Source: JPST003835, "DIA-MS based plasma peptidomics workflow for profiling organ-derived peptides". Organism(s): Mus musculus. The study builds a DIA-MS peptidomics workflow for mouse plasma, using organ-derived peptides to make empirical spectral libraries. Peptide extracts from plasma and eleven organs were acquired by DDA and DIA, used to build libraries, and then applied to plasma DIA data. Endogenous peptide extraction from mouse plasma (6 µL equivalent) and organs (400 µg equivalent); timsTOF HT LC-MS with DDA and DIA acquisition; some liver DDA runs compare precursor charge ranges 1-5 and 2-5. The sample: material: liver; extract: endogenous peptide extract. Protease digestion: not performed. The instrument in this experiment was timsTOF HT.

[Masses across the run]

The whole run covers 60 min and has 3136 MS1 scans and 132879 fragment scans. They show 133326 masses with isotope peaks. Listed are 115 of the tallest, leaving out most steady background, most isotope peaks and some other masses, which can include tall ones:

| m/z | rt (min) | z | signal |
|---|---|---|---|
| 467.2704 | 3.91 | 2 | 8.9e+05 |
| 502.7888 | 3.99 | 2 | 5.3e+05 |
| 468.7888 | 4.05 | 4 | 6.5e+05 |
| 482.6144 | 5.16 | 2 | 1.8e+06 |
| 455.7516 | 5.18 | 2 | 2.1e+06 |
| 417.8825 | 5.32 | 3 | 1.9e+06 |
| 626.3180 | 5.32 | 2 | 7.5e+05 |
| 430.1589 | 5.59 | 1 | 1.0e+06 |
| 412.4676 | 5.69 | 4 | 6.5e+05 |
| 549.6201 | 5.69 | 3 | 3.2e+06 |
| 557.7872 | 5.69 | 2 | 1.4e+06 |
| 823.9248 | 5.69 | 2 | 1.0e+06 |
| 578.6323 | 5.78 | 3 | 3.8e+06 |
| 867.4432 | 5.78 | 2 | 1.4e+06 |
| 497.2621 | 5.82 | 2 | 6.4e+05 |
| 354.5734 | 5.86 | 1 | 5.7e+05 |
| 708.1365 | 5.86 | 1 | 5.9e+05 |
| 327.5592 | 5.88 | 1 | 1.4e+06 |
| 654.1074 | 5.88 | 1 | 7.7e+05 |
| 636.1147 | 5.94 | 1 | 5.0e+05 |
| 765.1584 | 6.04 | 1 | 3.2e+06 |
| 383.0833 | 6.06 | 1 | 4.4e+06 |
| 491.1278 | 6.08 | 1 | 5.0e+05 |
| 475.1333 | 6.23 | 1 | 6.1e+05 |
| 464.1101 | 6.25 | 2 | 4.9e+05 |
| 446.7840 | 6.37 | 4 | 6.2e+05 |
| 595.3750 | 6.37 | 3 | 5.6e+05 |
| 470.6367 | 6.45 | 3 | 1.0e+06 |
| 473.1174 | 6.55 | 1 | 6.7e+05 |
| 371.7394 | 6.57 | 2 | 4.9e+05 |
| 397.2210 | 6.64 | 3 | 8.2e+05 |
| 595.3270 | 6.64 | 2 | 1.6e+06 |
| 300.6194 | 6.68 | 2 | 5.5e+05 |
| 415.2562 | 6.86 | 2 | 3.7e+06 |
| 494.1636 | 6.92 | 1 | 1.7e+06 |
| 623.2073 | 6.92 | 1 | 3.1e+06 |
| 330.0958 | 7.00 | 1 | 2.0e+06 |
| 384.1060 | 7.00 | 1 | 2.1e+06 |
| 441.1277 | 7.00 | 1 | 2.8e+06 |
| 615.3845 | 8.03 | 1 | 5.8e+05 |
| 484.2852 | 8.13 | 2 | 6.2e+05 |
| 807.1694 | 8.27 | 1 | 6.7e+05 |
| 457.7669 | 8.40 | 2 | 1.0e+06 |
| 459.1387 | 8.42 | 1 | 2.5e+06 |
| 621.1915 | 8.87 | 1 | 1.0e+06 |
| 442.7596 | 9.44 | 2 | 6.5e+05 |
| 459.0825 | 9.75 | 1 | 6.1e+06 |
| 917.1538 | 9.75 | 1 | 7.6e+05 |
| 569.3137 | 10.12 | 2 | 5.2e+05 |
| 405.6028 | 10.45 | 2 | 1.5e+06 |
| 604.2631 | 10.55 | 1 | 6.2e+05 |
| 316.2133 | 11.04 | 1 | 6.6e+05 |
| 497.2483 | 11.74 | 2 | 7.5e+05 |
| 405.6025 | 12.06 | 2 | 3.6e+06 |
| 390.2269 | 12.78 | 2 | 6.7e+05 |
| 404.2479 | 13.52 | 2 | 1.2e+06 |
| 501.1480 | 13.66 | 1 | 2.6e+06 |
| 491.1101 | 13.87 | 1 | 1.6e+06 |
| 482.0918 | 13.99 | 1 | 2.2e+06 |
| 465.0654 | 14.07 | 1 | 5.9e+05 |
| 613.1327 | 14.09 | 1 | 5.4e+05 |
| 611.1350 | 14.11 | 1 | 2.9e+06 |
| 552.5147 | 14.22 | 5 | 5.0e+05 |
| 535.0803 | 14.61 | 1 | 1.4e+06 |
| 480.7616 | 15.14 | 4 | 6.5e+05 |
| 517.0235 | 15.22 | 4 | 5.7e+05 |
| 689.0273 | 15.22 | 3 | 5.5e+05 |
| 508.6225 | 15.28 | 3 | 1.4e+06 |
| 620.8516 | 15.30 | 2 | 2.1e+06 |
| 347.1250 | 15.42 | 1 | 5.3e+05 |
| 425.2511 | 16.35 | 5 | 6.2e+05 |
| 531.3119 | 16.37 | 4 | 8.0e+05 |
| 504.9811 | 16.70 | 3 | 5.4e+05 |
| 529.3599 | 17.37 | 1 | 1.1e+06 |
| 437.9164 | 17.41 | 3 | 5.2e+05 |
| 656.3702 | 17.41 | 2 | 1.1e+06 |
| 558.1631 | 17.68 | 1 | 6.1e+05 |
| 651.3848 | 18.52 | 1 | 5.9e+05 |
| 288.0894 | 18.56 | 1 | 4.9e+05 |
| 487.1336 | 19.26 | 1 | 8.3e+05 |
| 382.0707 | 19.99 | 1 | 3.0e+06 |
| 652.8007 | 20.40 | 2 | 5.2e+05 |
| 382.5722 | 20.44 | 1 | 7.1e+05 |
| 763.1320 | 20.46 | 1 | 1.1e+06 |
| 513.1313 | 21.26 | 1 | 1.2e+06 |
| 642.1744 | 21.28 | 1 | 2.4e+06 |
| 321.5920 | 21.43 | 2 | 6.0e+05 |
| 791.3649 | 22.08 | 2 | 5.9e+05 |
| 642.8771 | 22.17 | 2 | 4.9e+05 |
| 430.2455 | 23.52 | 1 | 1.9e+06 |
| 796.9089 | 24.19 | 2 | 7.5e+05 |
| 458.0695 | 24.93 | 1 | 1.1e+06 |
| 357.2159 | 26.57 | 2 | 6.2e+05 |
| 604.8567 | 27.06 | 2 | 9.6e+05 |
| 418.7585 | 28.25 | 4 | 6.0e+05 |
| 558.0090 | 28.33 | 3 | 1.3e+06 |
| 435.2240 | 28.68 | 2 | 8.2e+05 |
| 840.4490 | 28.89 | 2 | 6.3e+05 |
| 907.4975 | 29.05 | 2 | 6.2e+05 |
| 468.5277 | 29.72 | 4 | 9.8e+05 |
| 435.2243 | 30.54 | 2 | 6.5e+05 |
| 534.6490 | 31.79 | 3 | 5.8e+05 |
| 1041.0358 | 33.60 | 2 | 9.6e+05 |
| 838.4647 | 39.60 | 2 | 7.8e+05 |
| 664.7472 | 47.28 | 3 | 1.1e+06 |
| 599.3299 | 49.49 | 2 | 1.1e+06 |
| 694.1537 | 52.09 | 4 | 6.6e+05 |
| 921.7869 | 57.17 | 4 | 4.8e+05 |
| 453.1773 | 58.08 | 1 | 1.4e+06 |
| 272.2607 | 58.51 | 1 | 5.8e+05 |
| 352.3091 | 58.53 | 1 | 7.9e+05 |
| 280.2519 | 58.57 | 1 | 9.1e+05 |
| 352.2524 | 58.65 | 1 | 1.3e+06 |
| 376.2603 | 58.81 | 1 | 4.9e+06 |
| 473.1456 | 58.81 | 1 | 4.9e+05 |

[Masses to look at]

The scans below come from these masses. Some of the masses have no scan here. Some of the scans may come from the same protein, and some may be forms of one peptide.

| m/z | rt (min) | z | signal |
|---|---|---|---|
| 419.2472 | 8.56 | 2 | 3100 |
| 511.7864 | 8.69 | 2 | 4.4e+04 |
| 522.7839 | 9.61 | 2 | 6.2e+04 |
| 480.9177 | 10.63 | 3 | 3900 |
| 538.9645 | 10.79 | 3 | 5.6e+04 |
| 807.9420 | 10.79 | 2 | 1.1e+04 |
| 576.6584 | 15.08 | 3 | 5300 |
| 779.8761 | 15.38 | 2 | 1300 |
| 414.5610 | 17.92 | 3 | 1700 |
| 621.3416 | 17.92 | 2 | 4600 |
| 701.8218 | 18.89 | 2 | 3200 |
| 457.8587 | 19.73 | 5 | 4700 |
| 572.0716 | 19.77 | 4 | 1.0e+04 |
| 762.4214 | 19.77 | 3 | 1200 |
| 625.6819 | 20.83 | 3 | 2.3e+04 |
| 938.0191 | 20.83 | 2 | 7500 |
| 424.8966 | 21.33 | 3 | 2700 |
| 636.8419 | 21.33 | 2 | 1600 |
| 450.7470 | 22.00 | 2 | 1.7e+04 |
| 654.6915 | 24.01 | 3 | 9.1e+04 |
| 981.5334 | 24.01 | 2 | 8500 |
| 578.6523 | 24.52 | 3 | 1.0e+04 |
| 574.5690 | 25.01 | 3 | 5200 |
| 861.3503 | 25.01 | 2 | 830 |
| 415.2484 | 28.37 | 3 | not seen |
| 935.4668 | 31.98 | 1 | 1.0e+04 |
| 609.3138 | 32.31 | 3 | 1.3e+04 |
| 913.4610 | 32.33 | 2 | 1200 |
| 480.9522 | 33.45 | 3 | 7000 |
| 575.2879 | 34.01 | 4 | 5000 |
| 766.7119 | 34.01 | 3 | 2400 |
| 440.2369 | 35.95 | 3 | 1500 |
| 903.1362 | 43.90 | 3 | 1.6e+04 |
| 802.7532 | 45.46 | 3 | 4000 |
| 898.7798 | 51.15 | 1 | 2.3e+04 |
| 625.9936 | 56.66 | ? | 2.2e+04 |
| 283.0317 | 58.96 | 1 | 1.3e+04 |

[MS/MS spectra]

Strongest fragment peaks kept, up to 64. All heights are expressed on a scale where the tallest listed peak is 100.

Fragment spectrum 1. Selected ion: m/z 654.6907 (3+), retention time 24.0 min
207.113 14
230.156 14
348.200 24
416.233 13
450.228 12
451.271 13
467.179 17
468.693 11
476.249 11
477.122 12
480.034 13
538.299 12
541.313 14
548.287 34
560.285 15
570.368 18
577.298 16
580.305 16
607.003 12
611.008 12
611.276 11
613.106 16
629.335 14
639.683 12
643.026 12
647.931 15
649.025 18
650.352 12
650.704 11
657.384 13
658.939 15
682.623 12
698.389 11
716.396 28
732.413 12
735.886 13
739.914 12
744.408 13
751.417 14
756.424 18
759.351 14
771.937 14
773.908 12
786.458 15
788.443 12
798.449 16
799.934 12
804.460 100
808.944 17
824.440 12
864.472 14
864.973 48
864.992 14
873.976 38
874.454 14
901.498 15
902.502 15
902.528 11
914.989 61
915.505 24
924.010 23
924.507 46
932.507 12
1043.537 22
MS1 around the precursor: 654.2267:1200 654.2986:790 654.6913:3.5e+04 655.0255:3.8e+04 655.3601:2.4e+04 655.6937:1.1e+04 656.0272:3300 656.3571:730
What it could be:
- SFLQTKVPETTQKASVTP (confidence 0.99)
Labelled peaks: 804.460 [b7], 914.989 [b17-H2O++], 864.973 [b16-NH3++], 924.507 [b17++ iso1], 924.010 [b17++], 1043.537 [y10-H2O], 649.025 [p-NH3+++], 577.298 [b5], 902.502 [b8 iso1], 901.498 [b8], 786.458 [b7-H2O], 629.335 [y12++], 207.113 [a2], 864.472 [y16++], 416.233 [y8++], 932.507 [y9], 476.249 [b4]

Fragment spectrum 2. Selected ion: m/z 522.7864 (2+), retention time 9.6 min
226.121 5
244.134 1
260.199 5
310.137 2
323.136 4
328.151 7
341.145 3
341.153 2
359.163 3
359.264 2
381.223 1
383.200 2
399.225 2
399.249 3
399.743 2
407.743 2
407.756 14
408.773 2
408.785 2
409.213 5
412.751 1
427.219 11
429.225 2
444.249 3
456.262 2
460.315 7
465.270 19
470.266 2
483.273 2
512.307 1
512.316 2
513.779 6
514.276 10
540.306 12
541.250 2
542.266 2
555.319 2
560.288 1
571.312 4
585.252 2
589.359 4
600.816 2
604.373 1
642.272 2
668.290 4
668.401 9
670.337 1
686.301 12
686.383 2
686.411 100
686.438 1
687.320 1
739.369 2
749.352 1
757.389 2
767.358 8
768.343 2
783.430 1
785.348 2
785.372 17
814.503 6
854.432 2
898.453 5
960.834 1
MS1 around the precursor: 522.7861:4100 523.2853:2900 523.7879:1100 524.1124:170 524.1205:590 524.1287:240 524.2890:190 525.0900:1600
What it could be:
- DDKPETVIK (confidence 0.99)
Labelled peaks: 686.411 [y6], 465.270 [y8++], 785.372 [b7], 407.756 [y7++], 686.301 [b6], 540.306 [int. PETVI], 427.219 [int. PETV], 514.276 [p-NH3++], 668.401 [y6-H2O], 767.358 [b7-H2O], 328.151 [int. PET], 460.315 [y4], 513.779 [p-H2O++], 814.503 [y7], 260.199 [y2], 898.453 [b8], 589.359 [y5], 668.290 [b6-H2O], 341.145 [b3-H2O], 359.264 [y3], 456.262 [y8-H2O++], 585.252 [b5], 768.343 [b7-NH3]

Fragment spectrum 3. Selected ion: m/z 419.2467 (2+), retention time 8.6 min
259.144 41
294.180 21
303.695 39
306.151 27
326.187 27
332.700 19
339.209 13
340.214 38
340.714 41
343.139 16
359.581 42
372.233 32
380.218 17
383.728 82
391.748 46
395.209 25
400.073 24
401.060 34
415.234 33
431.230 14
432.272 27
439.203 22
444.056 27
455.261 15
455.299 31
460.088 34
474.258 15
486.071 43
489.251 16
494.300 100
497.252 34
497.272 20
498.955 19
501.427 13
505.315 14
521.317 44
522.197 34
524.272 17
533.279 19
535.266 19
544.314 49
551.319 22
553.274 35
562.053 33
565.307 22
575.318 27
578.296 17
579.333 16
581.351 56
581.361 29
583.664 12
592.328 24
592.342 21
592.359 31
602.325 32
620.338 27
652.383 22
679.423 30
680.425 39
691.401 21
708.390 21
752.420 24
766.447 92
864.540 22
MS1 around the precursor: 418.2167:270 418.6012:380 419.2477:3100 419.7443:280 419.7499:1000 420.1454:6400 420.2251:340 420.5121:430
What it could be:
- ASGKSLFK (confidence 0.80)
Labelled peaks: 494.300 [y4], 766.447 [y7], 383.728 [y7++], 544.314 [b6], 340.214 [y6++], 679.423 [y6], 326.187 [b4-H2O], 294.180 [y2], 431.230 [b5]

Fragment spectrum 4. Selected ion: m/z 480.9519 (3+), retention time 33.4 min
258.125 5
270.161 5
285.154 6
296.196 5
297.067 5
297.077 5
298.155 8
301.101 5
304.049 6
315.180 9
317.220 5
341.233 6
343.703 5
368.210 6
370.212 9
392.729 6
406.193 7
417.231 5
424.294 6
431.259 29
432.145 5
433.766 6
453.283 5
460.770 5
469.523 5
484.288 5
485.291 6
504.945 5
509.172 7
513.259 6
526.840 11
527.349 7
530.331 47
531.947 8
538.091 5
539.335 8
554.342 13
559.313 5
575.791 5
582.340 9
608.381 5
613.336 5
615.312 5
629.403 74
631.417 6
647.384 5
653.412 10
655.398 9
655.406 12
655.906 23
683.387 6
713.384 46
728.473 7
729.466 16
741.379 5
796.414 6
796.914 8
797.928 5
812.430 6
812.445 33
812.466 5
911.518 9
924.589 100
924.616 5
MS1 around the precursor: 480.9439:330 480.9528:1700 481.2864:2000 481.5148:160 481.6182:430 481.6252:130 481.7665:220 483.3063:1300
What it could be:
- MAWKPVVVVNGLK (confidence 0.99)
Labelled peaks: 924.589 [y9], 629.403 [y6], 530.331 [y5], 713.384 [b6], 812.445 [b7], 431.259 [y4], 655.406 [y12++], 526.840 [y10++], 315.180 [int. WK], 911.518 [b8], 370.212 [int. VVNG], 728.473 [y7], 424.294 [int. KPVV], 258.125 [int. AW], 296.196 [int. PVV], 608.381 [int. PVVVVN], 317.220 [y3]

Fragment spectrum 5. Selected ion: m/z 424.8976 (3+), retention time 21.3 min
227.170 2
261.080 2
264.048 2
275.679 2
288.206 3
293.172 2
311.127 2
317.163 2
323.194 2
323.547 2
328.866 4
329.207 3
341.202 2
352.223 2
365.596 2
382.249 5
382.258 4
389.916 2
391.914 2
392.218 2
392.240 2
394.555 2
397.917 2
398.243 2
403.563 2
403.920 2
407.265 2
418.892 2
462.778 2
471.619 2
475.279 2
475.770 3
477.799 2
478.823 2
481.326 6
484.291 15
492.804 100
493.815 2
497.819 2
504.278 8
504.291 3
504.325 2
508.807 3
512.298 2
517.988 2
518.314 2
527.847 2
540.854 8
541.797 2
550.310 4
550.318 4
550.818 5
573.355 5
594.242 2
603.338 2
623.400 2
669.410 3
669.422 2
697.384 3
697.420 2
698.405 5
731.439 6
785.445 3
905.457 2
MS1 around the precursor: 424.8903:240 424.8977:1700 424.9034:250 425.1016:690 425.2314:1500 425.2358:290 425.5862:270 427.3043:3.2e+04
What it could be:
- [Acetyl]-MDPRKVSELR (confidence 0.99)
Labelled peaks: 492.804 [y8++], 484.291 [y8-NH3++], 504.278 [y4], 731.439 [y6], 481.326 [int. PRKV], 550.818 [y9++ iso1], 382.258 [int. PRK], 550.318 [y9++], 288.206 [y2], 603.338 [y5], 541.797 [y9-NH3++], 418.892 [p-H2O+++], 293.172 [y5-H2O++]

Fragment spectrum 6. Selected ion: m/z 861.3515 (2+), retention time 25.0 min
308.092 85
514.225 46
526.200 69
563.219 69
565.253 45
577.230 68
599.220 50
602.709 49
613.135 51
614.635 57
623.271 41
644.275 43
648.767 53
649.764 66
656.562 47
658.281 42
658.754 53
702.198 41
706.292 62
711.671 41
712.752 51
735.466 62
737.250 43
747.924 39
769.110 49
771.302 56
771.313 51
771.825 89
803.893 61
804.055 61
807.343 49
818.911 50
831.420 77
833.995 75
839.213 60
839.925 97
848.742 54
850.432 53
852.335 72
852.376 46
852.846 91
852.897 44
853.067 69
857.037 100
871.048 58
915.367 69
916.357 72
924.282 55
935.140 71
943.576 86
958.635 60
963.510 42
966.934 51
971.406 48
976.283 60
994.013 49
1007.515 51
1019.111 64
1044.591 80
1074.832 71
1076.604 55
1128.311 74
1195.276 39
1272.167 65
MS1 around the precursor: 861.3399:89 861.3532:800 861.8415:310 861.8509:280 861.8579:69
What it could be:
- WSDHPEYPFHDEY (confidence 0.90)
Labelled peaks: 852.846 [p-NH3++], 852.335 [p-H2O++], 526.200 [b4], 563.219 [y4], 915.367 [b7], 706.292 [b11++], 648.767 [b10++], 807.343 [y6], 658.281 [y10-H2O++]

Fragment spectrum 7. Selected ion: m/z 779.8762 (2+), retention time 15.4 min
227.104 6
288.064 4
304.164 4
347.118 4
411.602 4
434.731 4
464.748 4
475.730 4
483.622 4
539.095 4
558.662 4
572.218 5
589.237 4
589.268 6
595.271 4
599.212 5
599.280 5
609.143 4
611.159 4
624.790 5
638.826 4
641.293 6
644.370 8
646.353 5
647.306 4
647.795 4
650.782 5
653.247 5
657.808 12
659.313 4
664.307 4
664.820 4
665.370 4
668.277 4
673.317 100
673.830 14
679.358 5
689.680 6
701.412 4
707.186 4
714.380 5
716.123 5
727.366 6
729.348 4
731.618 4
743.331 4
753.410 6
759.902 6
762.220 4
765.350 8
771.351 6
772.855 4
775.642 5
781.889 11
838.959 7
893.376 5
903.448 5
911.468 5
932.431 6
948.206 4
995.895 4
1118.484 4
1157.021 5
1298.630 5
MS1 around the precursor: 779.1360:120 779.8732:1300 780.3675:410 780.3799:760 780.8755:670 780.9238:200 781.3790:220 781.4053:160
What it could be:
- GGVPTDEEQATGLER (confidence 0.90)
Labelled peaks: 673.317 [y12++], 572.218 [int. PTDEE], 646.353 [y6], 624.790 [y11++], 903.448 [y8], 664.307 [y12-H2O++], 304.164 [y2]

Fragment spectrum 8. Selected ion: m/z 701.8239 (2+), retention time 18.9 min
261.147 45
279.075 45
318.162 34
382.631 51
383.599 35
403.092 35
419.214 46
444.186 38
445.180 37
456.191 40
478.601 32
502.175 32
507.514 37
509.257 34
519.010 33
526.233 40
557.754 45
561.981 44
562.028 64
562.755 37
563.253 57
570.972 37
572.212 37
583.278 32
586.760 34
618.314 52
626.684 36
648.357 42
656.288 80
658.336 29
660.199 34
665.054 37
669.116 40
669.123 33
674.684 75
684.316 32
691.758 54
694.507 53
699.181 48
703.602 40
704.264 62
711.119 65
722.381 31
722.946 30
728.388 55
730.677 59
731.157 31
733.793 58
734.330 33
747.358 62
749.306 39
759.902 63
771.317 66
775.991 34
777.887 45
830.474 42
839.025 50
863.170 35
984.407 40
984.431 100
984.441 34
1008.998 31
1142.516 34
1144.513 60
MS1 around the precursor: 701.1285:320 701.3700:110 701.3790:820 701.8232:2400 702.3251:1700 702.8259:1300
What it could be:
- GGVPTDEEQATGLE (confidence 0.90)
Labelled peaks: 984.431 [b10], 656.288 [b7], 747.358 [y7], 618.314 [y6], 419.214 [y4], 261.147 [y2], 1142.516 [b12], 318.162 [y3]

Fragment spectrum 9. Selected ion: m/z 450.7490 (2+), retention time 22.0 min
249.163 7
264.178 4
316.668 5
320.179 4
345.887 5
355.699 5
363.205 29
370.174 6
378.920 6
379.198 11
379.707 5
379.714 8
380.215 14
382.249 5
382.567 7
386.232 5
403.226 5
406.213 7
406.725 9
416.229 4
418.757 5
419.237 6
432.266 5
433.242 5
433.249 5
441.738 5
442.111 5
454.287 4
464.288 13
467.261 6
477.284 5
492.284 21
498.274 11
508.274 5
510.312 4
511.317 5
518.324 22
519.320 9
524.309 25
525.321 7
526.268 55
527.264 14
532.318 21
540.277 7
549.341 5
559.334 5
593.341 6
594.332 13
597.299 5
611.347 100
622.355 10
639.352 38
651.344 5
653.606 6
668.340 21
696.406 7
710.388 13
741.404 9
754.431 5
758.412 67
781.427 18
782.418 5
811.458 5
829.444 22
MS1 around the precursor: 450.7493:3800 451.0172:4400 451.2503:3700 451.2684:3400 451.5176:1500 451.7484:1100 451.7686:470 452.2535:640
What it could be:
- AAFSKYLT (confidence 0.99)
Labelled peaks: 611.347 [y5], 758.412 [y6], 526.268 [int. FSKY], 363.205 [int. FSK], 524.309 [y4], 829.444 [y7], 668.340 [b6], 492.284 [int. SKYL], 781.427 [b7], 379.198 [int. SKY], 593.341 [y5-H2O], 441.738 [p-H2O++], 379.707 [y6++]

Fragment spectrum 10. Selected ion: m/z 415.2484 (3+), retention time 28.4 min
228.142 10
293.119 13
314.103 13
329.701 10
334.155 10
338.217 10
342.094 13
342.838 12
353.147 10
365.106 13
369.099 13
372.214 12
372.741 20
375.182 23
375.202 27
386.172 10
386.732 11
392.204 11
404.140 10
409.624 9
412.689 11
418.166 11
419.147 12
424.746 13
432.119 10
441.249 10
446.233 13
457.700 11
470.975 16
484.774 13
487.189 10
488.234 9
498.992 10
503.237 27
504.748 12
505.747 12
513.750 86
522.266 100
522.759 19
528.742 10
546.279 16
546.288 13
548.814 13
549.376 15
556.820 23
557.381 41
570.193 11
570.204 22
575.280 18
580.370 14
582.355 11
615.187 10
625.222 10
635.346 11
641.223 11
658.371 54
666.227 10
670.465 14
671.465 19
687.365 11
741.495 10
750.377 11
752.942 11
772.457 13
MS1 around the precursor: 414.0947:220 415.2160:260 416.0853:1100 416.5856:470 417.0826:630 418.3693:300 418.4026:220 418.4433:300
What it could be:
- RMSQALGRIVL (confidence 0.90)
Labelled peaks: 557.381 [y5], 503.237 [b4], 375.182 [b3], 556.820 [b10++], 670.465 [y6], 687.365 [b6], 741.495 [y7]

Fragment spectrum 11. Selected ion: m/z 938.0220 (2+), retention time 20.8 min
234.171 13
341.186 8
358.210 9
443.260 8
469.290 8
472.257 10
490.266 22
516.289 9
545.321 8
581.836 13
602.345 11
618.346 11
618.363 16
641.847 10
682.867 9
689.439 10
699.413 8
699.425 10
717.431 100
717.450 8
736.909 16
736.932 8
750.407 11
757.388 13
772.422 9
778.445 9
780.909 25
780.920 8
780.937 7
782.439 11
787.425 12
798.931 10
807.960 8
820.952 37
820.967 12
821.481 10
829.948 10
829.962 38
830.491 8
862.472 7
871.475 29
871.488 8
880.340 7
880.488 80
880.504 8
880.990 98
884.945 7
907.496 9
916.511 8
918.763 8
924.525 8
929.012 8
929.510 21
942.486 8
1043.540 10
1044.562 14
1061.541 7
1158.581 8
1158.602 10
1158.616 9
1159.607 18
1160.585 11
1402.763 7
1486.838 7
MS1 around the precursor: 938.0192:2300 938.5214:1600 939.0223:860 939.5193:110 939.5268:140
Against scan 1, this peptide measures about 87.02 Da lighter. Shifted by that mass, divided by the ion's charge: scan 1's b5 to 490.266 (b4 here), b7 to 717.431 (b6 here), b17++ to 880.488 (b16++ here).
What it could be:
- FLQTKVPETTQKASVTP (confidence 0.99)
Labelled peaks: 717.431 [b6], 880.990 [b16++ iso1], 880.488 [b16++], 829.962 [b15++], 820.952 [b15-H2O++], 871.475 [b16-H2O++], 490.266 [b4], 929.510 [p-NH3++], 618.363 [b5], 736.909 [b13++], 1044.562 [b9], 602.345 [y6], 689.439 [a6], 1158.602 [y11], 472.257 [b8++], 798.931 [y15-H2O++], 1043.540 [y10-H2O], 358.210 [int. QTK], 929.012 [p-H2O++], 699.413 [b6-H2O], 1061.541 [y10], 1486.838 [y14]

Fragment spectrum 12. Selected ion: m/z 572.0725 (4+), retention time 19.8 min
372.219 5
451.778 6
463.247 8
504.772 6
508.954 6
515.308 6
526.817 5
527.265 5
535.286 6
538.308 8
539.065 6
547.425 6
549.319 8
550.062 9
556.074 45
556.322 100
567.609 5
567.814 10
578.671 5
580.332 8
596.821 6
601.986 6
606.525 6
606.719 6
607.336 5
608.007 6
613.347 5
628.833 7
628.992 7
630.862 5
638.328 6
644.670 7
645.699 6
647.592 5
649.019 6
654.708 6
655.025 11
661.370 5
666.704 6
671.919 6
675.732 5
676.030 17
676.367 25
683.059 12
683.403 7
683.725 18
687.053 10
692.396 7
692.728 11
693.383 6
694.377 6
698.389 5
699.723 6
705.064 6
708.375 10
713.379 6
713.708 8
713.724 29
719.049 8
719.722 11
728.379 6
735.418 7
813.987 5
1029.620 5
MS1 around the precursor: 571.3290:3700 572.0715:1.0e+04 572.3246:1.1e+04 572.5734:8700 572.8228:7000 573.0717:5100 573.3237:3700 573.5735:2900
What it could be:
- [Acetyl]-AM[Oxidation]NGRARKEAIQATARELLK (confidence 0.85)
Labelled peaks: 556.322 [p-CH4SO++++ iso1], 556.074 [p-CH4SO++++], 713.724 [b19+++], 676.367 [b18+++ iso1], 676.030 [b18+++], 567.814 [p-NH3++++], 463.247 [b8-H2O++], 628.833 [b11++], 638.328 [b17+++], 728.379 [b13++], 515.308 [y9++], 813.987 [y14++], 1029.620 [y9], 675.732 [y18+++]

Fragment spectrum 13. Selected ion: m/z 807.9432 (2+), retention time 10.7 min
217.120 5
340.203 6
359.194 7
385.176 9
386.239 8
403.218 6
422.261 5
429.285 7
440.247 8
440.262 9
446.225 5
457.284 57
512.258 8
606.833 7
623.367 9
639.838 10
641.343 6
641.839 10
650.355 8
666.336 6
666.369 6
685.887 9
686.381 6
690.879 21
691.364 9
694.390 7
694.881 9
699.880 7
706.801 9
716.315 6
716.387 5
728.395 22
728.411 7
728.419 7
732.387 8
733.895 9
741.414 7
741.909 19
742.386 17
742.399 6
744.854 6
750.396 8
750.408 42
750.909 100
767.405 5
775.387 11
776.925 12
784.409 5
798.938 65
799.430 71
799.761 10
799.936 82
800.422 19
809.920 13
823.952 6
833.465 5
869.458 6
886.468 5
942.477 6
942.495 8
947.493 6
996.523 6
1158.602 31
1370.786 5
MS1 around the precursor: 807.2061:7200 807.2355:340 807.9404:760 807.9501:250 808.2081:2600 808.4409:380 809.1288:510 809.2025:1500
Compared with scan 11, this peptide measures about 260.16 Da lighter. The peaks in common include scan 11's y11. Shifted by that mass, divided by the ion's charge: that scan's b6 to 457.284 (b4 here), b9 to 784.409 (b7 here), b13++ to 606.833 (b11++ here), b15++ to 699.880 (b13++ here), b16++ to 750.408 (b14++ here).
What it could be:
- QTKVPETTQKASVTP (confidence 0.90)
Labelled peaks: 799.936 [p-NH3++ iso1], 799.430 [p-NH3++], 798.938 [p-H2O++], 457.284 [b4], 750.408 [b14++], 1158.602 [y11], 690.879 [b13-H2O++], 641.839 [b12-NH3++], 691.364 [b13-NH3++], 386.239 [int. KASV], 440.247 [b4-NH3], 650.355 [b12++], 699.880 [b13++], 741.414 [b14-H2O++], 359.194 [int. ASVT], 429.285 [a4], 606.833 [b11++], 641.343 [b12-H2O++], 403.218 [y4], 666.336 [b6-NH3], 340.203 [b3-H2O], 217.120 [y2], 767.405 [b7-NH3], 784.409 [b7]

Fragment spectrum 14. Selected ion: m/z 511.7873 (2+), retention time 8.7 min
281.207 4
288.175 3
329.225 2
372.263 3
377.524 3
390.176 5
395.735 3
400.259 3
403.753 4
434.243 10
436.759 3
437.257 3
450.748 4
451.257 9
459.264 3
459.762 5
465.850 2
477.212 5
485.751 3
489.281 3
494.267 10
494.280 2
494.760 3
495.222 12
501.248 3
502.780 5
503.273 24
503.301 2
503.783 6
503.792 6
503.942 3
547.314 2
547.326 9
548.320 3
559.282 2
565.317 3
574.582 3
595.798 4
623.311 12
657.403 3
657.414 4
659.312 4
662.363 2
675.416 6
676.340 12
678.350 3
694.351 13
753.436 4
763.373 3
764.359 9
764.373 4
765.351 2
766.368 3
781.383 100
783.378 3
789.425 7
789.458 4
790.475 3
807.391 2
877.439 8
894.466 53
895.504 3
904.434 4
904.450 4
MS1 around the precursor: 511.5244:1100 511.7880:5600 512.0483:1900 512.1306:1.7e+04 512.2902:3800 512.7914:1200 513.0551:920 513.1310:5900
What it could be:
- KLSAKFGGQS (confidence 0.99)
Labelled peaks: 781.383 [y8], 894.466 [y9], 503.273 [p-NH3++], 694.351 [y7], 676.340 [y7-H2O], 495.222 [y5], 623.311 [y6], 434.243 [int. SAKF], 764.359 [y8-NH3], 877.439 [y9-NH3], 675.416 [b6], 477.212 [y5-H2O], 502.780 [p-H2O++], 390.176 [int. FGGQ], 450.748 [b9-NH3++], 789.458 [b8], 763.373 [y8-H2O], 459.264 [b9++], 400.259 [b4], 657.403 [b6-H2O], 372.263 [a4], 329.225 [b3]

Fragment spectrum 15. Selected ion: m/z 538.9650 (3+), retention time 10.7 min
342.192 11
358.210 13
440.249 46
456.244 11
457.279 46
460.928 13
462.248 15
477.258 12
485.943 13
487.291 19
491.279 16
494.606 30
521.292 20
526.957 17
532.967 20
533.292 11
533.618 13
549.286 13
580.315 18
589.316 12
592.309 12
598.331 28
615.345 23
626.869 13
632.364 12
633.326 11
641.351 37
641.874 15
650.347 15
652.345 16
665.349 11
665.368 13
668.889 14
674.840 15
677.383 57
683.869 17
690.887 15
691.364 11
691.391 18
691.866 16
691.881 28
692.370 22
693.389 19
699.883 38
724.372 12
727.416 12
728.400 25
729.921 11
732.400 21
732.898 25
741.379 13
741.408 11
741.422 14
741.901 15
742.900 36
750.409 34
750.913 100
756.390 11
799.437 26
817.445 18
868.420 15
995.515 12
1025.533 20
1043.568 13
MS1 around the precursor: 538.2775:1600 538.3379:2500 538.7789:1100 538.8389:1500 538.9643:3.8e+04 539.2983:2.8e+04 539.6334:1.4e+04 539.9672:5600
Same neutral mass as scan 13, in a different charge state and at about the same time. The peaks in common include that scan's b4, b12++, b13++ and b14++.
What it could be:
- QTKVPETTQKASVTP (confidence 0.99)
Labelled peaks: 440.249 [b4-NH3], 457.279 [b4], 699.883 [b13++], 641.351 [b12-H2O++], 750.409 [b14++], 693.389 [y13++], 691.391 [b13-H2O++ iso1], 741.901 [b14-NH3++], 650.347 [b12++], 690.887 [b13-H2O++], 358.210 [b3], 665.368 [b6-H2O], 995.515 [b9-H2O], 741.408 [b14-H2O++], 456.244 [y5-H2O], 342.192 [b6++], 533.292 [p-NH3+++]

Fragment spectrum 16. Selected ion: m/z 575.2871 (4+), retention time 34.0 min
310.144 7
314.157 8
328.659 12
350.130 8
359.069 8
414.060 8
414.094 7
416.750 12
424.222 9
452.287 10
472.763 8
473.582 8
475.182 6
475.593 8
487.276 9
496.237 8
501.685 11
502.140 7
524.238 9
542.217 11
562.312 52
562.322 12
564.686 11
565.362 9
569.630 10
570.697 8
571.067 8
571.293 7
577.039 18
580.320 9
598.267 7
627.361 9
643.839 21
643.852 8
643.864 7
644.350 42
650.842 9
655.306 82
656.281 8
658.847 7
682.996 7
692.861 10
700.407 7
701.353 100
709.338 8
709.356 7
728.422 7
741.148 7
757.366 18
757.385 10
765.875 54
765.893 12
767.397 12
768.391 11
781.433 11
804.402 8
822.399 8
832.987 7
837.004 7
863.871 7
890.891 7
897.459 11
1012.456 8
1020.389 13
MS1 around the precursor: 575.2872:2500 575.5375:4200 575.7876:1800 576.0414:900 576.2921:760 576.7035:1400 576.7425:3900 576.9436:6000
What it could be:
- STHSELLEDYYQSGRMLLR (confidence 0.90)
Labelled peaks: 701.353 [y11++], 655.306 [b6], 765.875 [y12++], 562.312 [y9++], 643.839 [y10++], 757.366 [y12-NH3++], 416.750 [y7++], 542.217 [b5], 768.391 [b7], 822.399 [y13++], 1012.456 [b9], 728.422 [y6-NH3]

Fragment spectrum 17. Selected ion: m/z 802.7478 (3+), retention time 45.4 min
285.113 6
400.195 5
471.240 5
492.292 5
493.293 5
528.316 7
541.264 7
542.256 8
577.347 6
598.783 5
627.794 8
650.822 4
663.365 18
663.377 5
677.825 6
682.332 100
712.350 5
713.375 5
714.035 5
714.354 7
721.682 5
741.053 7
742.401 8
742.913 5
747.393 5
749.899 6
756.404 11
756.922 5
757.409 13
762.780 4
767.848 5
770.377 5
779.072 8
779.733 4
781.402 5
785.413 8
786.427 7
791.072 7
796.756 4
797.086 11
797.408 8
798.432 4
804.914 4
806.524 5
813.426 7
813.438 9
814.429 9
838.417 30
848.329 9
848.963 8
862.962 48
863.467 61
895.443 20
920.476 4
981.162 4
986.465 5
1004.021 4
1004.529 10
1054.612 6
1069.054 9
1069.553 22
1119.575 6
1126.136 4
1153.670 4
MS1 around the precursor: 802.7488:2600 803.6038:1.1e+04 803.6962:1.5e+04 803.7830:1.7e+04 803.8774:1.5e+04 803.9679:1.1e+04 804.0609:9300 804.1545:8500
What it could be:
- APTPTLRFVAVGDWGGVPNAPFH (confidence 0.99)
Labelled peaks: 682.332 [y6], 863.467 [b17++ iso1], 862.962 [b17++], 838.417 [y8], 1069.553 [y20++ iso1], 895.443 [y9], 663.365 [b13++], 756.404 [b14++], 797.086 [p-NH3+++], 1004.529 [b20++ iso1], 1069.054 [y20++], 779.072 [y22+++], 541.264 [y10++], 813.426 [b16++], 577.347 [b11++], 1119.575 [y21++], 1054.612 [b10], 400.195 [y3], 598.783 [y11++], 492.292 [b9++], 747.393 [b14-H2O++], 712.350 [y14++], 781.402 [y7], 471.240 [y4], 796.756 [p-H2O+++], 1004.021 [b20++], 804.914 [b16-NH3++], 1153.670 [b11]

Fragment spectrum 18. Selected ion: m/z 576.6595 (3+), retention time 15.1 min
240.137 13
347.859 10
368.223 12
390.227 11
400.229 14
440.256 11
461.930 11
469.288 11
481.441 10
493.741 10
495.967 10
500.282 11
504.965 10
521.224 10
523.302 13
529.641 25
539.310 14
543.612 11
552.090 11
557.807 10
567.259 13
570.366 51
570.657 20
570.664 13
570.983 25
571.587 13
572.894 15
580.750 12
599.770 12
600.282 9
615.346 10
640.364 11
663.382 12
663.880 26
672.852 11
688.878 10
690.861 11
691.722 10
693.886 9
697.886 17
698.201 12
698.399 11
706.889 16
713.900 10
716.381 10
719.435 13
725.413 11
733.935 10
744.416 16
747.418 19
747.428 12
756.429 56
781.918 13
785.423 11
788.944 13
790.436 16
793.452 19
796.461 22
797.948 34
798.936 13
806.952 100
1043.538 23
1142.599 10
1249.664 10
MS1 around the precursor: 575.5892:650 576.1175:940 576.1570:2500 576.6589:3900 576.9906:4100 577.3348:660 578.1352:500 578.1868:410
Against scan 15, this peptide measures about 113.08 Da heavier. Moved by the same mass, divided by the ion's charge: scan 15's b4 to 570.366 (b5 here), b12++ to 706.889 (b13++ here), b13++ to 756.429 (b14++ here), b14++ to 806.952 (b15++ here).
What it could be:
- LQTKVPETTQKASVTP (confidence 0.90)
Labelled peaks: 806.952 [b15++], 756.429 [b14++], 570.366 [b5], 797.948 [b15-H2O++], 570.983 [p-NH3+++], 1043.538 [y10-H2O], 796.461 [b7], 570.657 [p-H2O+++], 747.418 [b14-H2O++], 697.886 [b13-H2O++], 706.889 [b13++], 798.936 [y15-H2O++], 663.382 [b12++], 390.227 [b7-NH3++], 440.256 [b8-H2O++]

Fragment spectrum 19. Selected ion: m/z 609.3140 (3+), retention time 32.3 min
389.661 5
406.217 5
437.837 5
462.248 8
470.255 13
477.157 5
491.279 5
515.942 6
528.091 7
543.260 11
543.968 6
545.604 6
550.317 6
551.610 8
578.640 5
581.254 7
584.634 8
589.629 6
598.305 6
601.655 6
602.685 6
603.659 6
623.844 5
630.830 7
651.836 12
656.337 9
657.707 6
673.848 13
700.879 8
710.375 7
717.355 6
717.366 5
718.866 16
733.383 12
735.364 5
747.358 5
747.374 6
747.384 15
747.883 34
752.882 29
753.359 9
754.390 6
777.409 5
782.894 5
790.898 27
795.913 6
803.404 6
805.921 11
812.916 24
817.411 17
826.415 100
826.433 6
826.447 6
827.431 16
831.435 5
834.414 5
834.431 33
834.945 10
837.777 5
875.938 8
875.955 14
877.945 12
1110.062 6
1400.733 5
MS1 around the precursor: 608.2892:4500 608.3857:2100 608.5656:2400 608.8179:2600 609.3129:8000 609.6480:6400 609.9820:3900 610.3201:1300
What it could be:
- ASGPGGLHADLLRGDSFVG (confidence 0.90)
Labelled peaks: 826.415 [b17++], 834.431 [y17++], 752.882 [b16++], 817.411 [b17-H2O++], 875.955 [b18++], 877.945 [y18++], 805.921 [y16++], 462.248 [int. PGGLH], 581.254 [y6]

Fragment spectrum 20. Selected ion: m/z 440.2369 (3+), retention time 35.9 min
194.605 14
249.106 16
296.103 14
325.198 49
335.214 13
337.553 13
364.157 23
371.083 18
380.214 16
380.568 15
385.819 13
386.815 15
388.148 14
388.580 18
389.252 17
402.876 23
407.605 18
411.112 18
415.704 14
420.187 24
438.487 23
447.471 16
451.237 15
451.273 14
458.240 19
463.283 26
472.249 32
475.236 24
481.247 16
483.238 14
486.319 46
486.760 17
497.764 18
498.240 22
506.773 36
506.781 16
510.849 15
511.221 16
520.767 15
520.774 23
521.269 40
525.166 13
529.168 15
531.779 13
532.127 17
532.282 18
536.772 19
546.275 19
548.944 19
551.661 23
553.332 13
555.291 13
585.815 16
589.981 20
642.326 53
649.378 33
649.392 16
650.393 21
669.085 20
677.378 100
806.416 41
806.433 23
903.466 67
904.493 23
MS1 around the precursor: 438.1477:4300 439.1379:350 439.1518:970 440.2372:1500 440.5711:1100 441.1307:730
What it could be:
- PLRFYPEHFL (confidence 0.90)
Labelled peaks: 677.378 [b5], 903.466 [b7], 642.326 [y5], 649.378 [a5], 546.275 [y8-NH3++], 520.767 [b8++]

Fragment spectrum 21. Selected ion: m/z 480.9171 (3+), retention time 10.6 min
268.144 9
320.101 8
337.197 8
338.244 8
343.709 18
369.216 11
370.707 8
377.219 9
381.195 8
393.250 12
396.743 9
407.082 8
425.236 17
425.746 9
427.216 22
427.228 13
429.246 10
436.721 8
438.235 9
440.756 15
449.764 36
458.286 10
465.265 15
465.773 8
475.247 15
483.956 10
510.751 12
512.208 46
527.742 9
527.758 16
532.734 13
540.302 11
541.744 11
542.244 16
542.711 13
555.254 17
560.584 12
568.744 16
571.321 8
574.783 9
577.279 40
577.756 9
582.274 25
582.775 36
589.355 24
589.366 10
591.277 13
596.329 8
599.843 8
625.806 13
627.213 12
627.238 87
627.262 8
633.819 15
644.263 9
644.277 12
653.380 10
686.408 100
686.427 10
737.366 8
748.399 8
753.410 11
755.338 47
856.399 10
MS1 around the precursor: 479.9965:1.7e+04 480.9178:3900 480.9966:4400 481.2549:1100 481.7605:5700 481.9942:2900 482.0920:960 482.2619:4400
Compared with scan 2, the neutral mass is about 396.17 Da heavier. The peaks in common include that scan's y5, y6 and y8++.
What it could be:
- [Gln->pyro-Glu]-QREDDKPETVIK (confidence 0.99)
Labelled peaks: 686.408 [y6], 627.238 [b5], 755.338 [b6], 512.208 [b4], 582.775 [b10-H2O++ iso1], 582.274 [b10-H2O++], 589.355 [y5], 343.709 [y6++], 475.247 [p-NH3+++], 465.265 [y8++], 532.734 [b9-H2O++], 591.277 [b10++], 541.744 [b9++], 540.302 [int. PETVI], 268.144 [b2]

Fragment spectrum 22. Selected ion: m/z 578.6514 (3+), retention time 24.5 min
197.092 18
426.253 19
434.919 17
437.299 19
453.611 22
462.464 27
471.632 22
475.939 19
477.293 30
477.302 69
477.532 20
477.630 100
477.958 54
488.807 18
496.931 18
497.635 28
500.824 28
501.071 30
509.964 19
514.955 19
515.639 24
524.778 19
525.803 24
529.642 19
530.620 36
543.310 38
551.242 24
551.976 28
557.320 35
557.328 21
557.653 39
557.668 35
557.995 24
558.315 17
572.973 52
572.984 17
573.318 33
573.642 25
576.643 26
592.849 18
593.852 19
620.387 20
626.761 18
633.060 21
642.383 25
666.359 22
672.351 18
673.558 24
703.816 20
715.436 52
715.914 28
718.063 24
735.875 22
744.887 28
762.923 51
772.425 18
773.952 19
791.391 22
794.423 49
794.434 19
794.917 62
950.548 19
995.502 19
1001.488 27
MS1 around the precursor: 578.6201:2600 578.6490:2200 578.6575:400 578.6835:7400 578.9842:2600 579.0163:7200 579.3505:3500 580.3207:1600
What it could be:
- [Acetyl]-M[Oxidation]DPRKVSELRAFVK (confidence 0.90)
Labelled peaks: 715.436 [y12++], 572.973 [p-NH3+++], 794.423 [b13++], 557.653 [p-CH4SO+++ iso1], 557.320 [p-CH4SO+++], 477.293 [y12+++], 744.887 [b12++], 515.639 [y13+++], 735.875 [b12-H2O++], 620.387 [y5]

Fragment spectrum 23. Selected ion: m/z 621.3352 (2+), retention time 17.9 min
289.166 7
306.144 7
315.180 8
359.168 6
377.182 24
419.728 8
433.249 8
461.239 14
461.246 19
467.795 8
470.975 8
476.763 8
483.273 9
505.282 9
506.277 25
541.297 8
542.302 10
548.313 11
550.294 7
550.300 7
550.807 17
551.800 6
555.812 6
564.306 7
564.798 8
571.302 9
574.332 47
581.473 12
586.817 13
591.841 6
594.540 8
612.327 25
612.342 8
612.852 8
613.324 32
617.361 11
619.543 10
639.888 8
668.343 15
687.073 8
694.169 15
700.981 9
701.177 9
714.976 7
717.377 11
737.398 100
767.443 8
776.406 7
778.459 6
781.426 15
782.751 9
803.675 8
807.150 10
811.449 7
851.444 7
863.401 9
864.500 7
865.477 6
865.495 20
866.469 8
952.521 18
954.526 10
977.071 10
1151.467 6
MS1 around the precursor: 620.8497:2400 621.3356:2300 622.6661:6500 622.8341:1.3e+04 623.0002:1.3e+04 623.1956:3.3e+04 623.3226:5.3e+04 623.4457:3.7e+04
Against scan 9, this peptide measures about 341.17 Da heavier. Recurring here: that scan's b6 and b7. Shifted by that mass, divided by the ion's charge: that scan's y4 to 865.495 (y7 here), y5 to 952.521 (y8 here), y6++ to 550.300 (y9++ here).
What it could be:
- AAFSKYLTARN (confidence 0.99)
Labelled peaks: 737.398 [y6], 574.332 [y5], 612.327 [p-H2O++], 377.182 [b4], 865.495 [y7], 461.246 [y4], 952.521 [y8], 781.426 [b7], 668.343 [b6], 505.282 [b5], 541.297 [y9-H2O++], 433.249 [y7++], 476.763 [y8++], 306.144 [int. AFS], 289.166 [y2], 550.300 [y9++], 359.168 [b4-H2O]

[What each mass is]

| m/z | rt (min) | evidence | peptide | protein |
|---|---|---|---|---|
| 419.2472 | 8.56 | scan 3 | ASGKSLFK (uncertain) | Acp5, if the peptide is right |
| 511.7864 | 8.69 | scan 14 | KLSAKFGGQS | St13 |
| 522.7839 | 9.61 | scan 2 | DDKPETVIK | Ak3 |
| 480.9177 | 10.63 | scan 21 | [Gln->pyro-Glu]-QREDDKPETVIK | Ak3 |
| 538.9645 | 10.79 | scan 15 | QTKVPETTQKASVTP | Ak3 |
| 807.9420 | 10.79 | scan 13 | QTKVPETTQKASVTP | Ak3 |
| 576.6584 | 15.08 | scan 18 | LQTKVPETTQKASVTP | Ak3 |
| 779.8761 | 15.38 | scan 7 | GGVPTDEEQATGLER | Cox5b |
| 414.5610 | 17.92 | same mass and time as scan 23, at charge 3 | AAFSKYLTARN | Abcd3 |
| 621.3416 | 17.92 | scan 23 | AAFSKYLTARN | Abcd3 |
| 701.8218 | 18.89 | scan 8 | GGVPTDEEQATGLE | Cox5b |
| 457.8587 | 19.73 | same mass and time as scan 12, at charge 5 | [Acetyl]-AM[Oxidation]NGRARKEAIQATARELLK | Dnpep |
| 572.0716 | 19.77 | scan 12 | [Acetyl]-AM[Oxidation]NGRARKEAIQATARELLK | Dnpep |
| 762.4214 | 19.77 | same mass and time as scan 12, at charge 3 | [Acetyl]-AM[Oxidation]NGRARKEAIQATARELLK | Dnpep |
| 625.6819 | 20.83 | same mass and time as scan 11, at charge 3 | FLQTKVPETTQKASVTP | Ak3 |
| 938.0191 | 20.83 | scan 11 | FLQTKVPETTQKASVTP | Ak3 |
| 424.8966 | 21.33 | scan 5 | [Acetyl]-MDPRKVSELR | St13 |
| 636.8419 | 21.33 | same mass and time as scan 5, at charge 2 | [Acetyl]-MDPRKVSELR | St13 |
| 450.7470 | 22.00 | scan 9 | AAFSKYLT | Abcd3 |
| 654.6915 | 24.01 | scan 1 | SFLQTKVPETTQKASVTP | Ak3 |
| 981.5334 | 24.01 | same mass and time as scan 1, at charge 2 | SFLQTKVPETTQKASVTP | Ak3 |
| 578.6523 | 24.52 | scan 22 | [Acetyl]-M[Oxidation]DPRKVSELRAFVK | St13 |
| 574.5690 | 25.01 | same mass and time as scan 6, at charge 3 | WSDHPEYPFHDEY | Akr1d1 |
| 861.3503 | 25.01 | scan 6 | WSDHPEYPFHDEY | Akr1d1 |
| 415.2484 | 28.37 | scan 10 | RMSQALGRIVL | Abcd3 |
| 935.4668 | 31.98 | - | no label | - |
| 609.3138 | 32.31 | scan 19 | ASGPGGLHADLLRGDSFVG | Aldh5a1 |
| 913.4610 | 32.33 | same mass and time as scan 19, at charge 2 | ASGPGGLHADLLRGDSFVG | Aldh5a1 |
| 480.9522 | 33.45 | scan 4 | MAWKPVVVVNGLK | Cyp2d26 |
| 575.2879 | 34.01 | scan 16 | STHSELLEDYYQSGRMLLR | Abcd3 |
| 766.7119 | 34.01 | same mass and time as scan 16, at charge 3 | STHSELLEDYYQSGRMLLR | Abcd3 |
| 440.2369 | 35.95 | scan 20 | PLRFYPEHFL | Cyp2d26 |
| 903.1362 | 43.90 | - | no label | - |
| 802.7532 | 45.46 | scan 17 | APTPTLRFVAVGDWGGVPNAPFH | Acp5 |
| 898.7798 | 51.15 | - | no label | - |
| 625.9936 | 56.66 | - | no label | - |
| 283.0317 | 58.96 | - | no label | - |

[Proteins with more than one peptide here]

- Scans 1, 2, 11, 13, 15, 18 and 21: 6 peptides of GTP:AMP phosphotransferase AK3, mitochondrial (Ak3, Q9WTP7). These scans cover residues 160-171 and 210-227 of its 227 residues.
- Scans 4 and 20: 2 peptides of Cytochrome P450 2D26 (Cyp2d26, Q8CIM7). These scans cover residues 76-88 and 415-424 of its 500 residues.
- Scans 5, 14 and 22: 3 peptides of Hsc70-interacting protein (St13, Q99L47). These scans cover residues 1-14 and 362-371 of its 371 residues.
- Scans 7 and 8: 2 peptides of Cytochrome c oxidase subunit 5B, mitochondrial (Cox5b, P19536). These scans cover residues 34-48 of its 128 residues.
- Scans 9, 10, 16 and 23: 4 peptides of ATP-binding cassette sub-family D member 3 (Abcd3, P55096). These scans cover residues 2-12 and 348-376 of its 659 residues.